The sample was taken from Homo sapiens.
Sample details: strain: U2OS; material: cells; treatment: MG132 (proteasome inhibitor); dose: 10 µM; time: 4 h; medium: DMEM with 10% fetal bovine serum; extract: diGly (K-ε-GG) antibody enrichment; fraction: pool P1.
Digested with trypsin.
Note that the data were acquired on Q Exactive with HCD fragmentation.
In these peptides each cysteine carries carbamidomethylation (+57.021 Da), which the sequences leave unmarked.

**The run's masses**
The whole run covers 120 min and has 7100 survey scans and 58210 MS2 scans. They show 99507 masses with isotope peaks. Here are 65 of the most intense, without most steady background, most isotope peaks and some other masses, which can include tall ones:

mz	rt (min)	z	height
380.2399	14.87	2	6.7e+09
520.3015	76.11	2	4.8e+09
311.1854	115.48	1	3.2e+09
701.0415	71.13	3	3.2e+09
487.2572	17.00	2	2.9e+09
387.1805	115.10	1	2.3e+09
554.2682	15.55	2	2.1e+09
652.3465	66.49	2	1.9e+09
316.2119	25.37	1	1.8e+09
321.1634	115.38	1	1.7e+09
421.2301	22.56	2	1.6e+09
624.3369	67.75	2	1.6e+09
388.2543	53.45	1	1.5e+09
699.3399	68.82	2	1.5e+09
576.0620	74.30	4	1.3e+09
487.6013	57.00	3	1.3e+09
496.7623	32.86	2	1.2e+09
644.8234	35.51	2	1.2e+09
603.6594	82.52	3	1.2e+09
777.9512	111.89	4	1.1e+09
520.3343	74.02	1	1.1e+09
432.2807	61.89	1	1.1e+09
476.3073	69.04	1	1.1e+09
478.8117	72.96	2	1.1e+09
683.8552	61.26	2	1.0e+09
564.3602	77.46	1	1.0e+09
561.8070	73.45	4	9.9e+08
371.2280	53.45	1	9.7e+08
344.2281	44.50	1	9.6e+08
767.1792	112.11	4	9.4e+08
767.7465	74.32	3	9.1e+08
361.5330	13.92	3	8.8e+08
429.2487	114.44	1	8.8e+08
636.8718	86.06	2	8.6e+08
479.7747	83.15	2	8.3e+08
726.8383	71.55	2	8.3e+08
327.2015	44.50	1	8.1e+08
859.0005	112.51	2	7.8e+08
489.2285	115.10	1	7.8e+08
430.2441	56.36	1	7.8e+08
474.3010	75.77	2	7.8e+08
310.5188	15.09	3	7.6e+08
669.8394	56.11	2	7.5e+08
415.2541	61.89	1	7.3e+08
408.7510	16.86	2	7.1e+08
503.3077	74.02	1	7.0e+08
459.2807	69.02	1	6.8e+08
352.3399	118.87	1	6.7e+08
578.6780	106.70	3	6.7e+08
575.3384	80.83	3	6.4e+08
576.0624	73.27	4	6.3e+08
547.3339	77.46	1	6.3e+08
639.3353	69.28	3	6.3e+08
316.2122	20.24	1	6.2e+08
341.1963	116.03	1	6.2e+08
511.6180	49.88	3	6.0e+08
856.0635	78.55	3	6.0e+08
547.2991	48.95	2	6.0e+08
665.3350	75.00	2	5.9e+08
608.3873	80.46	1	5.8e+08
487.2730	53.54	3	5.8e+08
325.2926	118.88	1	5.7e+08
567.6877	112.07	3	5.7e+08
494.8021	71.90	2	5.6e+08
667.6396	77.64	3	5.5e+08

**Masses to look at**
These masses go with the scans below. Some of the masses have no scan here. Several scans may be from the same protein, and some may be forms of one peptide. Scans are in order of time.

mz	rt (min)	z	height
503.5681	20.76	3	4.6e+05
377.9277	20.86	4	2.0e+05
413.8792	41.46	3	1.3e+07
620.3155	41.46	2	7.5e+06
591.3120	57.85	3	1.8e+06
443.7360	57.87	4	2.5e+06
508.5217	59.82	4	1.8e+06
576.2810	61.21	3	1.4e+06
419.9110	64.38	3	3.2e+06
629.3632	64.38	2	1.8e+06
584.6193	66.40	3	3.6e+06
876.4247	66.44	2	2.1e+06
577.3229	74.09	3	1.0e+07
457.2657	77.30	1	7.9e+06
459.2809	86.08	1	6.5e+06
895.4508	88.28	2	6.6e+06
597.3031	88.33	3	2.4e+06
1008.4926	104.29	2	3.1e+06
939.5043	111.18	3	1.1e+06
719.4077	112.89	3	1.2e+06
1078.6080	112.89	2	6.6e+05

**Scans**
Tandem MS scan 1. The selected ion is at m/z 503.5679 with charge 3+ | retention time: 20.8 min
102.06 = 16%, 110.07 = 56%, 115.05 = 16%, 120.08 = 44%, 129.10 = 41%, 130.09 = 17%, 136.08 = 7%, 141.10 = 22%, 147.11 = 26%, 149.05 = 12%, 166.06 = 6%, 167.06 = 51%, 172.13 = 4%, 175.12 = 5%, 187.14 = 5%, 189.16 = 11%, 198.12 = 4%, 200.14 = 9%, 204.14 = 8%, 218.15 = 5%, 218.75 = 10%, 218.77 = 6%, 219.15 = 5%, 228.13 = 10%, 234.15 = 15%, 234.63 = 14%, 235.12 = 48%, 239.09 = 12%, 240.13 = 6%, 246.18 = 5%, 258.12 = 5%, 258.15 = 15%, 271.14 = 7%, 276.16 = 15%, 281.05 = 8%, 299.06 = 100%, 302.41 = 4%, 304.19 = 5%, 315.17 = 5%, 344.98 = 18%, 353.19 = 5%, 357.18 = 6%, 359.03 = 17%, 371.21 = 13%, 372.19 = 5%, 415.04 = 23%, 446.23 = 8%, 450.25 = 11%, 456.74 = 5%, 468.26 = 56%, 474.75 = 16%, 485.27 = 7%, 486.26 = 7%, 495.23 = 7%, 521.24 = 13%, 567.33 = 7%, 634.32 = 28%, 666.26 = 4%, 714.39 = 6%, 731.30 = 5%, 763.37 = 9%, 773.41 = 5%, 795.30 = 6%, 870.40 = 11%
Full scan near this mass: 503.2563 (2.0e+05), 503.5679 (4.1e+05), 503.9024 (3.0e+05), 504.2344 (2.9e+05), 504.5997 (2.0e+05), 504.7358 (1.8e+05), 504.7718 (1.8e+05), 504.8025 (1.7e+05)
Marked peaks: 147.11 y1 +K, 234.15 y2 +S, 371.21 y3 +H, 468.26 y4 +P, 234.63 y4++, 567.33 y5 +V, 714.39 y6 +F, 666.26 b4, 795.30 b5 +E, 129.10 y1-H2O, 130.09 y1-NH3, 353.19 y3-H2O, 450.25 y4-H2O, 731.30 b5-CH4SO, 102.06 imm(E), 110.07 imm(H), 120.08 imm(F)
First choice: K[GG]M[Oxidation]M[Oxidation]EEFVPHSK (confident)

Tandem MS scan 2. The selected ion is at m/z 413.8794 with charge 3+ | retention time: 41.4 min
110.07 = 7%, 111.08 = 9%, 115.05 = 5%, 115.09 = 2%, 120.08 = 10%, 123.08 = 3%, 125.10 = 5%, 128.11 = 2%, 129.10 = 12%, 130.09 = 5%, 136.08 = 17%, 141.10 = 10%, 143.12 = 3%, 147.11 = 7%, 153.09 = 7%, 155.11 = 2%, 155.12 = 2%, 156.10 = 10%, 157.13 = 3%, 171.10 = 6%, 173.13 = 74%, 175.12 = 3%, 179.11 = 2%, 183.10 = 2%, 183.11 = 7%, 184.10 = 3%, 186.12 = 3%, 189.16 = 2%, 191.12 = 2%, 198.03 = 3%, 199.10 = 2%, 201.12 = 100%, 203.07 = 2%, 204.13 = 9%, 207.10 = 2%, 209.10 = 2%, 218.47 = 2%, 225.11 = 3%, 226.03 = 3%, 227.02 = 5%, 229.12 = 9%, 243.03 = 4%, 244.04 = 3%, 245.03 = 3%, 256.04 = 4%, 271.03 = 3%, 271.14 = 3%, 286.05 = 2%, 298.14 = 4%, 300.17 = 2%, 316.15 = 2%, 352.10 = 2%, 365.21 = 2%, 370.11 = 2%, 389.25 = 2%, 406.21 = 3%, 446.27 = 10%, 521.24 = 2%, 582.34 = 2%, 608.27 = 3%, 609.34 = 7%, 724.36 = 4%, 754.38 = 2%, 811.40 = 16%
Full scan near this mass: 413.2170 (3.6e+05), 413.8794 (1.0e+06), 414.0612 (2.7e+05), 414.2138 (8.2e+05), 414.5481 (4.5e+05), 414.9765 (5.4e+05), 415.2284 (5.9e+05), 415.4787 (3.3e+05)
Marked peaks: 147.11 y1 +K, 204.13 y2 +G, 446.27 y3 +K[GG], 609.34 y4 +Y, 724.36 y5 +D, 811.40 y6 +S, 229.12 b2 +DI, 316.15 b3 +S, 129.10 y1-H2O, 130.09 y1-NH3, 186.12 y2-H2O, 298.14 b3-H2O, 201.12 a2, 203.07 int SD, 300.17 int K[GG]G, 406.21 int YK[GG], 521.24 int DYK[GG], 608.27 int SDYK[GG], 136.08 imm(Y)
First choice: DISLSDYK[GG]GK (confident)

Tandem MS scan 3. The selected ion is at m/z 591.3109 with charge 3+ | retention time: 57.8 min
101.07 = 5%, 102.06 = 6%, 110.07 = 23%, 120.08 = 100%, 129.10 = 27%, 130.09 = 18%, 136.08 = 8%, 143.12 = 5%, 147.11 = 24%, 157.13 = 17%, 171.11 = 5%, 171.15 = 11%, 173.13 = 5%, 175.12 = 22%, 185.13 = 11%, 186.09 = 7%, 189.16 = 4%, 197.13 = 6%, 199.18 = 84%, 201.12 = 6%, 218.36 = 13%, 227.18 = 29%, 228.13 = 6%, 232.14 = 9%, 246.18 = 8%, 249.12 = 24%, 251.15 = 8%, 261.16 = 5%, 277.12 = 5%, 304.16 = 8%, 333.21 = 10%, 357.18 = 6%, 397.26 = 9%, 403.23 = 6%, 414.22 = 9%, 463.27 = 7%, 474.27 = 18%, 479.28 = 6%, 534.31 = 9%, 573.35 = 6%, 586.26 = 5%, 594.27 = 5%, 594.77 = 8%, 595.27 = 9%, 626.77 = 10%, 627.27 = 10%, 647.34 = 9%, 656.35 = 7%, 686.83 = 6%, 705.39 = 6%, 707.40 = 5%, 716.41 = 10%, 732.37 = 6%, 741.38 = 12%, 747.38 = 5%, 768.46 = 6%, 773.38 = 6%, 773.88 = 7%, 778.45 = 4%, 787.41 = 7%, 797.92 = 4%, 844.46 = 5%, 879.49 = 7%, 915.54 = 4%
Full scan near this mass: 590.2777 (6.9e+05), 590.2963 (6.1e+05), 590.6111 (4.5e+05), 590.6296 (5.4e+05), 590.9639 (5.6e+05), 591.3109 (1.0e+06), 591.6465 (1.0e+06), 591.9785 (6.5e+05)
Marked peaks: 147.11 y1 +K, 246.18 y2 +V, 333.21 y3 +S, 707.40 y6 +NIF, 778.45 y7 +A, 879.49 y8 +T, 656.35 y12++, 773.38 y14++ +SM[Oxidation], 227.18 b2 +LL, 129.10 y1-H2O, 130.09 y1-NH3, 647.34 y12-H2O++, 741.38 y14-CH4SO++, 199.18 a2, 173.13 int LS-CO, 201.12 int LS, 228.13 int NI, 110.07 imm(H), 120.08 imm(F), 773.88 y14++ iso1
First choice: LLSM[Oxidation]HTGHTANIFSVK (confident)

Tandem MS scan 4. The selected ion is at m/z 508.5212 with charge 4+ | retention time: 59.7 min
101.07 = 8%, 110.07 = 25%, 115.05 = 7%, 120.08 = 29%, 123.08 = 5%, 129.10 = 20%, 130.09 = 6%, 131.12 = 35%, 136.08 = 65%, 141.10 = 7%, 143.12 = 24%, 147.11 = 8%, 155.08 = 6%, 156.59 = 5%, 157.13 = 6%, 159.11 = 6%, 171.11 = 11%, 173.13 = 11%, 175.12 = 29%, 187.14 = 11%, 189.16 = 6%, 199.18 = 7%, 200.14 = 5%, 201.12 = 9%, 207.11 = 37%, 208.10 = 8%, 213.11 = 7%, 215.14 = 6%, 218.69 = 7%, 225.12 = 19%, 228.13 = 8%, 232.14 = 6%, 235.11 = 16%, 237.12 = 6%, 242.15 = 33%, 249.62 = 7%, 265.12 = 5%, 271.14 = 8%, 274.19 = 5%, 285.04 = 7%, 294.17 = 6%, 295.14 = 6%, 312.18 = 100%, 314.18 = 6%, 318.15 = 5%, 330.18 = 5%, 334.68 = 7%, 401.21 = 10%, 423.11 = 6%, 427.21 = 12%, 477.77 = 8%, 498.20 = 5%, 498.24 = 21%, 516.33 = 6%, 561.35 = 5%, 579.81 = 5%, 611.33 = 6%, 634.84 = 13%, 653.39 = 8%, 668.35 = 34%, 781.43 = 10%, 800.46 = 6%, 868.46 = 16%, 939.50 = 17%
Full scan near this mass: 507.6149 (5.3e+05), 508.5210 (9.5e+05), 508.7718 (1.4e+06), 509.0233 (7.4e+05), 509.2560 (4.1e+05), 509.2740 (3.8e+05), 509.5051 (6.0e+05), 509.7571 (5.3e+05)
Marked peaks: 175.12 y1 +R, 312.18 y2 +H, 156.59 y2++, 427.21 y3 +D, 498.24 y4 +A, 249.62 y4++, 611.33 y5 +L, 668.35 y6 +G, 334.68 y6++, 781.43 y7 +L, 868.46 y8 +S, 939.50 y9 +A, 634.84 y11++ +SK[GG], 242.15 b2 +LQ, 294.17 y2-H2O, 225.12 b2-NH3, 143.12 int LG-CO, 171.11 int LG, 173.13 int SL-CO, 201.12 int SL, 207.11 int AY-CO, 235.11 int AY, 237.12 int YT-CO, 265.12 int YT, 314.18 int K[GG]A, 330.18 int SK[GG], 401.21 int SK[GG]A, 101.07 imm(Q), 110.07 imm(H), 136.08 imm(Y)
First choice: LQAYTSVSK[GG]ASLGLADHR (confident)

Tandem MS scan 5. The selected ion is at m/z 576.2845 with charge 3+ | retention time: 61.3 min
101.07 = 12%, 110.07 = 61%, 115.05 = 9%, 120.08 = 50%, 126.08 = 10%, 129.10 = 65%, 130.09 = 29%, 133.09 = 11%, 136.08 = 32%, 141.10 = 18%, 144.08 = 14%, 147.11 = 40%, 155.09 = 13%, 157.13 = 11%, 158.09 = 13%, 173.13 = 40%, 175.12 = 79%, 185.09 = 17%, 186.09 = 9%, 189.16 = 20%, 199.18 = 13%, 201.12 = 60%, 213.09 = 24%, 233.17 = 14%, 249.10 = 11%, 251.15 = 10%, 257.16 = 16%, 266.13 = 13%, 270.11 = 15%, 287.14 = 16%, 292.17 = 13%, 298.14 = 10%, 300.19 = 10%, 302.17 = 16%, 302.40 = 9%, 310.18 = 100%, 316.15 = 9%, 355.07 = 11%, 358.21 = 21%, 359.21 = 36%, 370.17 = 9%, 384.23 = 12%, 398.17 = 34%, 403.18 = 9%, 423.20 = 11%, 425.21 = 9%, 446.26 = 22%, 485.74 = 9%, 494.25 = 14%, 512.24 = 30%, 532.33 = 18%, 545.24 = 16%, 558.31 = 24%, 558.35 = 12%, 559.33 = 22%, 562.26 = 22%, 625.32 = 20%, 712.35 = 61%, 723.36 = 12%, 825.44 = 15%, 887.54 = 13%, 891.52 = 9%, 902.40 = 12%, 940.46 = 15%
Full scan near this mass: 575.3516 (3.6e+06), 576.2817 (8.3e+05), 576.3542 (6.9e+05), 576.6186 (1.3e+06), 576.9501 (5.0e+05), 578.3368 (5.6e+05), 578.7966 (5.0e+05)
Marked peaks: 147.11 y1 +K, 310.18 y2 +Y, 425.21 y3 +D, 512.24 y4 +S, 625.32 y5 +L, 712.35 y6 +S, 825.44 y7 +I, 940.46 y8 +D, 213.09 b2 +PD, 270.11 b3 +G, 398.17 b4 +Q, 545.24 b5 +F, 902.40 b7 +K[GG]D, 129.10 y1-H2O, 130.09 y1-NH3, 292.17 y2-H2O, 185.09 a2, 370.17 a4, 298.14 int DIS-H2O, 316.15 int DIS, 403.18 int SLSD, 101.07 imm(Q), 120.08 imm(F), 136.08 imm(Y)
First choice: PDGQFK[GG]DISLSDYK (confident)

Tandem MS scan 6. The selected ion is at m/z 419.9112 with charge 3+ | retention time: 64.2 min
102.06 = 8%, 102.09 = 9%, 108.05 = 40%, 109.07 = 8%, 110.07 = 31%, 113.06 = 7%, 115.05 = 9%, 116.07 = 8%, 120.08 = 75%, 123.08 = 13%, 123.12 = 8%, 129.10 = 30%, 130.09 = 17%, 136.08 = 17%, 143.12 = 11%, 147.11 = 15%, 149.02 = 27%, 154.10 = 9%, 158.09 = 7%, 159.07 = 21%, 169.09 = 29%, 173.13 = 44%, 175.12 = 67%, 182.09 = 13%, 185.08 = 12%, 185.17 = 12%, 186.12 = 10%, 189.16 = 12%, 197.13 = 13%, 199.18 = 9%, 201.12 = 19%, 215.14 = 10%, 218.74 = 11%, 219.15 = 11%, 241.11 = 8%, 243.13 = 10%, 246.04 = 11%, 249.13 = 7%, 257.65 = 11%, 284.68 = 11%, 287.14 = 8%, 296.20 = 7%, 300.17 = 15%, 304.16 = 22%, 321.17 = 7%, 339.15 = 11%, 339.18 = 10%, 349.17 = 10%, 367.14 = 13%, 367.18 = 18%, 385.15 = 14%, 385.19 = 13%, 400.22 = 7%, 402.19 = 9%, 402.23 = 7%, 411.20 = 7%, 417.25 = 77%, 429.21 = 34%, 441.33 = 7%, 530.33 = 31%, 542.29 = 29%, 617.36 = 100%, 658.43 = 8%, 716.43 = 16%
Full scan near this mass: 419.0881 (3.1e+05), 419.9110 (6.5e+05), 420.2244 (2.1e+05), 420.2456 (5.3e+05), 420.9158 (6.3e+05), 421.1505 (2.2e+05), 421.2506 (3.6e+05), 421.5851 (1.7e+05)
Marked peaks: 175.12 y1 +R, 304.16 y2 +E, 417.25 y3 +L, 530.33 y4 +L, 617.36 y5 +S, 716.43 y6 +V, 300.17 b2 +GK[GG], 429.21 b3 +E, 542.29 b4 +I, 158.09 y1-NH3, 287.14 y2-NH3, 400.22 y3-NH3, 411.20 b3-H2O, 102.06 imm(E)
First choice: GK[GG]EIVSLLER (confident)

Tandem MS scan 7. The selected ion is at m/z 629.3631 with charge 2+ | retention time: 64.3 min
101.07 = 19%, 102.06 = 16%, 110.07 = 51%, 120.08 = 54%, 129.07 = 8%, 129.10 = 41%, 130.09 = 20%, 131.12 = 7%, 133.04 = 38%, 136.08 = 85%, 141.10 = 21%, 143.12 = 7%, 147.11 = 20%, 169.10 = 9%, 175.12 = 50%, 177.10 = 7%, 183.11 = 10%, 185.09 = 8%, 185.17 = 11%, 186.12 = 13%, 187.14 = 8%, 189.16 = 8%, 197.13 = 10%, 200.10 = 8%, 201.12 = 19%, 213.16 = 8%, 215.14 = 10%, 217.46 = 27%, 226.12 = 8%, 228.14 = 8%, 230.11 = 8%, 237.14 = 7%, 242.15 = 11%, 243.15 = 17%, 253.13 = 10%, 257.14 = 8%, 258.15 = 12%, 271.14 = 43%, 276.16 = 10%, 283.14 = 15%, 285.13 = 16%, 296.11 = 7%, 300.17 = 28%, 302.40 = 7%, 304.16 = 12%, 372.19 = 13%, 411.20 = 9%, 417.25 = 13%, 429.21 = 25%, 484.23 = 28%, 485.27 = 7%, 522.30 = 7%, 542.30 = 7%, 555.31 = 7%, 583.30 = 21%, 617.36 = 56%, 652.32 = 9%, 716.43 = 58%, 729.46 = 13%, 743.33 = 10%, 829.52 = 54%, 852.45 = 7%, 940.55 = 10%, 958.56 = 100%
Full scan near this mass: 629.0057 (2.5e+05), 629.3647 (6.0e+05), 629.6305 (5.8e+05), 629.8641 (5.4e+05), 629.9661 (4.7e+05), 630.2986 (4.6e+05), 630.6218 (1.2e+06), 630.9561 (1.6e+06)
Same neutral mass as scan 6, at another charge and at about the same time. Shared peaks include scan 6's b2, b3, b4, y1, y2, y3, y5 and y6.
Marked peaks: 175.12 y1 +R, 304.16 y2 +E, 417.25 y3 +L, 617.36 y5 +SL, 716.43 y6 +V, 829.52 y7 +I, 958.56 y8 +E, 300.17 b2 +GK[GG], 429.21 b3 +E, 542.30 b4 +I, 940.55 y8-H2O, 283.14 b2-NH3, 411.20 b3-H2O, 485.27 int K[GG]EI, 102.06 imm(E)
First choice: GK[GG]EIVSLLER (confident)

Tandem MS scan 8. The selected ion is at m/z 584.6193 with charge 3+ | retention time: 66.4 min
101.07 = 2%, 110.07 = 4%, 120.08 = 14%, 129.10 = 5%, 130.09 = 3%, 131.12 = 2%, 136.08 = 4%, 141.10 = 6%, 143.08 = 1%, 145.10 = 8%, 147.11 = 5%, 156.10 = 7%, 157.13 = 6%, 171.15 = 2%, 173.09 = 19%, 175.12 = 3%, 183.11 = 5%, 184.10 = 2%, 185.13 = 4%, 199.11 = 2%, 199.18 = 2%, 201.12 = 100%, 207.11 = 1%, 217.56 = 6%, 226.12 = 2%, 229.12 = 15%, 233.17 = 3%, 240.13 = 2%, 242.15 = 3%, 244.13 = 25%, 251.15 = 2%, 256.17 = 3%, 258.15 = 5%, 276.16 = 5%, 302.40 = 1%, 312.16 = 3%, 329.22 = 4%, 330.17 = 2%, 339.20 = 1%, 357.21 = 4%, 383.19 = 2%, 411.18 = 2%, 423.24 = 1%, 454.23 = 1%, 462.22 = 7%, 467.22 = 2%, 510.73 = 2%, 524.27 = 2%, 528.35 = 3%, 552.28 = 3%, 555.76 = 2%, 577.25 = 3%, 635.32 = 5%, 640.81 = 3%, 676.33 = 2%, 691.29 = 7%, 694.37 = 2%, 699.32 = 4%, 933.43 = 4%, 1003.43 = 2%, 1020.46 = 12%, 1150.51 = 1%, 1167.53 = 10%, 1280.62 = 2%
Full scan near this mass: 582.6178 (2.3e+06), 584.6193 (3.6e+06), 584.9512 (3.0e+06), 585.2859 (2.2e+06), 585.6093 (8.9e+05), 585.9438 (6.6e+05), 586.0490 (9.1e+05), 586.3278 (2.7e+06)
Marked peaks: 147.11 y1 +K, 276.16 y2 +E, 462.22 y4 +GE, 577.25 y5 +D, 691.29 y6 +N, 933.43 y7 +K[GG], 467.22 y7++, 1020.46 y8 +S, 510.73 y8++, 1167.53 y9 +F, 1280.62 y10 +L, 640.81 y10++, 676.33 y11++ +A, 229.12 b2 +DI, 330.17 b3 +T, 129.10 y1-H2O, 130.09 y1-NH3, 258.15 y2-H2O, 1003.43 y8-NH3, 1150.51 y9-NH3, 312.16 b3-H2O, 383.19 b4-H2O, 454.23 b5-H2O, 201.12 a2, 143.08 int AA, 145.10 int TA-CO, 157.13 int AL-CO, 173.09 int TA, 185.13 int AL, 226.12 int TAA-H2O, 244.13 int TAA, 256.17 int AAL, 357.21 int ITAA, 120.08 imm(F)
First choice: DITAALFSK[GG]NDGEEK (confident)
Probable co-eluting peptide: LCHLLGM[Oxidation]NVM[Oxidation]EFTR (3+, m/z 584.95): 175.12 y1, 411.18 b3, 423.24 y3, 524.27 b4, 552.28 y4, 694.37 b6, 699.32 y5

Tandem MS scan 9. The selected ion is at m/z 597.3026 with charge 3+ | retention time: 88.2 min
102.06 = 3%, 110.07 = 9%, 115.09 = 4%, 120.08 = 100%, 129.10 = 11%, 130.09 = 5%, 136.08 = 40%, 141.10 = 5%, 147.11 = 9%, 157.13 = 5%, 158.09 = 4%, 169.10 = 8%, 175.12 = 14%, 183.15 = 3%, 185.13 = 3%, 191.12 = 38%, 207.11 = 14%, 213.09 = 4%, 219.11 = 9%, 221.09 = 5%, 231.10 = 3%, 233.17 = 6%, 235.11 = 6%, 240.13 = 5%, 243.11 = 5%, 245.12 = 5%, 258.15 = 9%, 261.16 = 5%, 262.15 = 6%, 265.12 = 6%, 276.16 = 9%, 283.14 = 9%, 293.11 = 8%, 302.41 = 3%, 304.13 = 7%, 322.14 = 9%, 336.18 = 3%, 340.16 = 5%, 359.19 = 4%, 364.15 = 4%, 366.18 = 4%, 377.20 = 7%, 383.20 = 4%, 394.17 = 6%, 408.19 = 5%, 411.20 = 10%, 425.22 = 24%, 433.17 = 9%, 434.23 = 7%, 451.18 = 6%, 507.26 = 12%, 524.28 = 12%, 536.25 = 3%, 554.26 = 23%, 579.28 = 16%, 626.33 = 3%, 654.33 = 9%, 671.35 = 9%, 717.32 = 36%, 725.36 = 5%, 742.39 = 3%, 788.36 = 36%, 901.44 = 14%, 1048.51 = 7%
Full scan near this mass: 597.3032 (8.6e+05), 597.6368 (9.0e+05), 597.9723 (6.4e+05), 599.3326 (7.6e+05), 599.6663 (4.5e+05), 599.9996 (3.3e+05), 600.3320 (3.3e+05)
Marked peaks: 175.12 y1 +R, 262.15 y2 +S, 425.22 y3 +Y, 554.26 y4 +E, 717.32 y5 +Y, 788.36 y6 +A, 901.44 y7 +L, 1048.51 y8 +F, 219.11 b2 +AF, 742.39 b8, 158.09 y1-NH3, 245.12 y2-NH3, 408.19 y3-NH3, 536.25 y4-H2O, 725.36 b8-NH3, 191.12 a2, 141.10 int PA-CO, 157.13 int AL-CO, 169.10 int PA, 185.13 int AL, 207.11 int AY-CO, 233.17 int LF-CO, 235.11 int AY, 243.11 int ANG, 261.16 int LF, 265.12 int YE-CO, 283.14 int PAN, 293.11 int YE, 340.16 int PANG, 364.15 int AYE, 411.20 int PANGA, 524.28 int PANGAL, 102.06 imm(E), 120.08 imm(F), 136.08 imm(Y)
First choice: AFPANGALFLAYEYSR (probable)

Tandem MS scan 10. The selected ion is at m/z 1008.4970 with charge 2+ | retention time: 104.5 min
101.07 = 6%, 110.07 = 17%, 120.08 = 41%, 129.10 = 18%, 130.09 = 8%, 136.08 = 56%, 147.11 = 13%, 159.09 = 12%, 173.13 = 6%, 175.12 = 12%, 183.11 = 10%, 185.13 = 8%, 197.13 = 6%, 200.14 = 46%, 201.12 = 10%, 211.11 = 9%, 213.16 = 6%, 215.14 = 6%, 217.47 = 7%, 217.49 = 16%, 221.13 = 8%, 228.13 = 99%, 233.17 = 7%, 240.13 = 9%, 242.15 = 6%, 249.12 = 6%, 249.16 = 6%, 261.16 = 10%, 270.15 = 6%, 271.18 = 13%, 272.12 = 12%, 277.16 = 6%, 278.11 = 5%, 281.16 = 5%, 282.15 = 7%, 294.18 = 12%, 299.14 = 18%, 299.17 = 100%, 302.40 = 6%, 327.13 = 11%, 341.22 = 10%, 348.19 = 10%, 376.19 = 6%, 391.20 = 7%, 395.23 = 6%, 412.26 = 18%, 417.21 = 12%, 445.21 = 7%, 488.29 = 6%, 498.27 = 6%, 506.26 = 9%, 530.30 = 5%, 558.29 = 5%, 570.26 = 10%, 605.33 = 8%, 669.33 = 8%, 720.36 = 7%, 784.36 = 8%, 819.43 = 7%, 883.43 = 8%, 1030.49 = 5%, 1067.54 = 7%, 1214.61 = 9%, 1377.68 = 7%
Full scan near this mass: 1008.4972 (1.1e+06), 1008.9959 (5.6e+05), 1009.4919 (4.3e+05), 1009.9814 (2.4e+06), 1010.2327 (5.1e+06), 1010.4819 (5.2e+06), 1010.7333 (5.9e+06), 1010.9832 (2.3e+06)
Marked peaks: 147.11 y1 +K, 294.18 y2 +F, 570.26 y4 +M[Oxidation]E, 669.33 y5 +V, 784.36 y6 +D, 883.43 y7 +V, 1030.49 y8 +F, 228.13 b2 +NL, 299.17 b3 +A, 412.26 b4 +L, 129.10 y1-H2O, 130.09 y1-NH3, 277.16 y2-NH3, 506.26 y4-CH4SO, 605.33 y5-CH4SO, 720.36 y6-CH4SO, 819.43 y7-CH4SO, 1067.54 y9-CH4SO, 1214.61 y10-CH4SO, 1377.68 y11-CH4SO, 211.11 b2-NH3, 281.16 b3-H2O, 282.15 b3-NH3, 395.23 b4-NH3, 558.29 b5-NH3, 200.14 a2, 271.18 a3, 185.13 int LA, 221.13 int FT-CO, 249.12 int FT, 299.14 int YY-CO, 327.13 int YY, 348.19 int ALY, 120.08 imm(F), 136.08 imm(Y)
First choice: NLALYYFTFVDVM[Oxidation]EFK (confident)

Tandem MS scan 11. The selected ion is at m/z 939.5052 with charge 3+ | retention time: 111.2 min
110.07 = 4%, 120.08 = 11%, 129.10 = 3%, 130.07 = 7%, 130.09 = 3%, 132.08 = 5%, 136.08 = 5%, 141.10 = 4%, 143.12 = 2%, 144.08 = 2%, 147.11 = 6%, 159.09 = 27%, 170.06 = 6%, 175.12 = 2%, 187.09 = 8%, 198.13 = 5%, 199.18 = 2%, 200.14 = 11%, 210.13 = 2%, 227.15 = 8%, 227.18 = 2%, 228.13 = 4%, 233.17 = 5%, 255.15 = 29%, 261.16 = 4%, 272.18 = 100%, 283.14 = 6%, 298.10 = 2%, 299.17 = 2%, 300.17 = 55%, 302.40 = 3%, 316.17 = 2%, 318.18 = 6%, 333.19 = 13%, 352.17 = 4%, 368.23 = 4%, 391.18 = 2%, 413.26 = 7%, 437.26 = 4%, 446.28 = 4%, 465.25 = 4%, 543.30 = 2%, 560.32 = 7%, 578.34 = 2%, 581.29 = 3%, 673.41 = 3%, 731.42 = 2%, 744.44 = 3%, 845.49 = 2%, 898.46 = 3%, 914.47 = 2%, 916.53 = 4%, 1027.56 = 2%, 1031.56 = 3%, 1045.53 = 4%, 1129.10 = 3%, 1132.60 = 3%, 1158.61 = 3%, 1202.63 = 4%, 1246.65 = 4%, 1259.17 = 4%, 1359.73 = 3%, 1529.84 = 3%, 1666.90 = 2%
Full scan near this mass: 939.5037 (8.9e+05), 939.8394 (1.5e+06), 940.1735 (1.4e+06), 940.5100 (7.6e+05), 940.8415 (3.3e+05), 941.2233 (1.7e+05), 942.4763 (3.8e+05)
Marked peaks: 147.11 y1 +K, 333.19 y2 +W, 446.28 y3 +L, 673.41 y5 +LN, 744.44 y6 +A, 845.49 y7 +T, 916.53 y8 +A, 1031.56 y9 +D, 1132.60 y10 +T, 1246.65 y11 +N, 1359.73 y12 +L, 1529.84 y14 +GI, 1666.90 y15 +H, 1202.63 y21++, 1259.17 y22++ +I, 300.17 b2 +WI, 413.26 b3 +I, 560.32 b4 +F, 1129.10 b20++, 129.10 y1-H2O, 130.09 y1-NH3, 316.17 y2-NH3, 543.30 y4-NH3, 272.18 a2, 199.18 int II-CO, 227.18 int II, 228.13 int LN, 233.17 int IF-CO, 261.16 int IF, 298.10 int CH, 299.17 int ALN, 318.18 int IFG, 352.17 int FGF, 465.25 int IFGF, 110.07 imm(H), 120.08 imm(F), 159.09 imm(W)
First choice: WIIFGFILCHGILNTDATALNLWK (confident)

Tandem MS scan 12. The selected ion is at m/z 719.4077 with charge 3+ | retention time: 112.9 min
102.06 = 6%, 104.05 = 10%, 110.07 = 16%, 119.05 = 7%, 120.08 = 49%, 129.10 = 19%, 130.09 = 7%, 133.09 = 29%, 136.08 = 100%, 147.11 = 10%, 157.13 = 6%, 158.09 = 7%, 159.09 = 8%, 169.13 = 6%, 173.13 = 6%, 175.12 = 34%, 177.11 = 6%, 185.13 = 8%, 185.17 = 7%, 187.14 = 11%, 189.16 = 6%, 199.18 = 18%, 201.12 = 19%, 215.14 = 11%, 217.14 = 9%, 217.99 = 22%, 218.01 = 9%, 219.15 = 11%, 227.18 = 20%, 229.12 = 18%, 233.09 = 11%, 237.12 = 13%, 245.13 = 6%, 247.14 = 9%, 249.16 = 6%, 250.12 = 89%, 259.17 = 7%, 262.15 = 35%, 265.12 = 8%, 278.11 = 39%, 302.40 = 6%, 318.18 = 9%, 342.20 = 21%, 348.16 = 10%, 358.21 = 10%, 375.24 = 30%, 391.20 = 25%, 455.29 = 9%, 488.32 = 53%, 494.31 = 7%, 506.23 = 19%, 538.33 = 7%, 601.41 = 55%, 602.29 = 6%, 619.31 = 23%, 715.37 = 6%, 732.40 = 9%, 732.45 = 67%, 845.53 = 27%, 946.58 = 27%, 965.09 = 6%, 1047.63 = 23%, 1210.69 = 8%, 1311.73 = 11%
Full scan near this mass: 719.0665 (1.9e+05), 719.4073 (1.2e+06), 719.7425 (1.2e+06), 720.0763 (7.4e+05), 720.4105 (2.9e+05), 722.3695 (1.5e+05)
Marked peaks: 175.12 y1 +R, 262.15 y2 +S, 375.24 y3 +L, 488.32 y4 +L, 601.41 y5 +I, 732.45 y6 +M, 845.53 y7 +L, 946.58 y8 +T, 1047.63 y9 +T, 1210.69 y10 +Y, 1311.73 y11 +T, 278.11 b2 +NY, 391.20 b3 +L, 506.23 b4 +D, 619.31 b5 +L, 732.40 b6 +I, 158.09 y1-NH3, 358.21 y3-NH3, 602.29 b5-NH3, 715.37 b6-NH3, 250.12 a2, 173.13 int LS-CO, 187.14 int IT-CO, 199.18 int LI-CO, 201.12 int LS, 215.14 int IT, 217.14 int LM-CO, 227.18 int LI, 229.12 int LD, 237.12 int TY-CO, 245.13 int LM, 265.12 int TY, 342.20 int LDL, 455.29 int LDLI, 104.05 imm(M), 136.08 imm(Y)
First choice: NYLDLIITYTTLMILLSR (confident)

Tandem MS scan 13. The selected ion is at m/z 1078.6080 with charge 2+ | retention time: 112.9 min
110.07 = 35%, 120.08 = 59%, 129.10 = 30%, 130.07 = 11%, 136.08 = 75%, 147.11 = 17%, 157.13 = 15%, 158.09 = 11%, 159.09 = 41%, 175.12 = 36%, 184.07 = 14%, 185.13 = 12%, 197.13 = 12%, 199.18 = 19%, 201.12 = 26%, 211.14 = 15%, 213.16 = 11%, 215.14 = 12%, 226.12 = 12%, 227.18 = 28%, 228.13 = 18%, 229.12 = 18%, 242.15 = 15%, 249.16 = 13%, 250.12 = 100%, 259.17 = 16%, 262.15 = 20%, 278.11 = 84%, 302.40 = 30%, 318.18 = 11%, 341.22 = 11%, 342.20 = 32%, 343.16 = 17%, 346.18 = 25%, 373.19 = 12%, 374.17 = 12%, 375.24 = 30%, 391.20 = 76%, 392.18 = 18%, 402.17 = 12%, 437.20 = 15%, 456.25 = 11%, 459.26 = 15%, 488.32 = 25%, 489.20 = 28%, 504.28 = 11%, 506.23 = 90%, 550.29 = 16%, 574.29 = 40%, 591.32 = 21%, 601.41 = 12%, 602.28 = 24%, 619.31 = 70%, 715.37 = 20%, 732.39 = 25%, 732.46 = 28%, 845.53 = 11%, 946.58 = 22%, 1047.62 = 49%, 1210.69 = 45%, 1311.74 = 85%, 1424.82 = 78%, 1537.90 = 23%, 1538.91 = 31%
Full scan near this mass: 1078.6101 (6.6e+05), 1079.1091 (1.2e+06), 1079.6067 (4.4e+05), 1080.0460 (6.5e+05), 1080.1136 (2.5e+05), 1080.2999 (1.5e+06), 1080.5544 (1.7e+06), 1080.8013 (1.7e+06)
The same neutral mass as scan 12, at another charge and at about the same time. Shared peaks include that scan's y3, y4, y5, y7, y8, y9, y10 and y11.
Marked peaks: 175.12 y1 +R, 262.15 y2 +S, 375.24 y3 +L, 488.32 y4 +L, 601.41 y5 +I, 845.53 y7 +LM, 946.58 y8 +T, 1047.62 y9 +T, 1210.69 y10 +Y, 1311.74 y11 +T, 1424.82 y12 +I, 1537.90 y13 +I, 278.11 b2 +NY, 391.20 b3 +L, 506.23 b4 +D, 619.31 b5 +L, 732.39 b6 +I, 158.09 y1-NH3, 373.19 b3-H2O, 374.17 b3-NH3, 489.20 b4-NH3, 602.28 b5-NH3, 715.37 b6-NH3, 250.12 a2, 591.32 a5, 197.13 int IT-H2O, 199.18 int LI-CO, 201.12 int LS, 215.14 int IT, 227.18 int LI, 229.12 int LD, 342.20 int LDL, 346.18 int TLM, 392.18 int YLD, 459.26 int TLMI, 136.08 imm(Y), 1538.91 y13 iso1
First choice: NYLDLIITYTTLMILLSR (confident)

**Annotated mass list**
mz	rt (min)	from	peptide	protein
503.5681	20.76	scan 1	K[GG]M[Oxidation]M[Oxidation]EEFVPHSK	NCKAP1
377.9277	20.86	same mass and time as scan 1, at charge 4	K[GG]M[Oxidation]M[Oxidation]EEFVPHSK	NCKAP1
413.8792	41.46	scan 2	DISLSDYK[GG]GK	PRDX1
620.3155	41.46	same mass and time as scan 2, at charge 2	DISLSDYK[GG]GK	PRDX1
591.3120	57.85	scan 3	LLSM[Oxidation]HTGHTANIFSVK	WDTC1
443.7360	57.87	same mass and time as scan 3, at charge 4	LLSM[Oxidation]HTGHTANIFSVK	WDTC1
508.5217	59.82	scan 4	LQAYTSVSK[GG]ASLGLADHR	NCKAP1
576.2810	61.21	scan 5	PDGQFK[GG]DISLSDYK	PRDX1
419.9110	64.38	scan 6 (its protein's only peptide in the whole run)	GK[GG]EIVSLLER	RNF150 (rests on one peptide)
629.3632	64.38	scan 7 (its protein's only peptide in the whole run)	GK[GG]EIVSLLER	RNF150 (rests on one peptide)
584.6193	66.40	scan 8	DITAALFSK[GG]NDGEEK	WDTC1
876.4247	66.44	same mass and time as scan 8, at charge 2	DITAALFSK[GG]NDGEEK	WDTC1
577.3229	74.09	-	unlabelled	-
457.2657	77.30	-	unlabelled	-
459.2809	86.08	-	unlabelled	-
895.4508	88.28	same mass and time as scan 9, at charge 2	AFPANGALFLAYEYSR	SLC25A15
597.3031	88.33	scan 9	AFPANGALFLAYEYSR	SLC25A15
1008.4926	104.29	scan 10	NLALYYFTFVDVM[Oxidation]EFK	NCKAP1
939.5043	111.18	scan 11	WIIFGFILCHGILNTDATALNLWK	NCKAP1
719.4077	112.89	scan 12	NYLDLIITYTTLMILLSR	NCKAP1
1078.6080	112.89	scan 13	NYLDLIITYTTLMILLSR	NCKAP1

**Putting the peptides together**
- Scans 1, 4, 10, 11, 12 and 13: 5 peptides of Nck-associated protein 1 (NCKAP1, Q9Y2A7). These scans cover residues 89-104, 132-149, 191-201, 261-284 and 493-510 of its 1128 residues.
- Scans 2 and 5: 2 peptides of Peroxiredoxin-1 (PRDX1, Q06830). These scans cover residues 22-37 of its 199 residues.
- Scans 3 and 8: 2 peptides of WD and tetratricopeptide repeats protein 1 (WDTC1, Q8N5D0). These scans cover residues 82-97 and 478-492 of its 677 residues.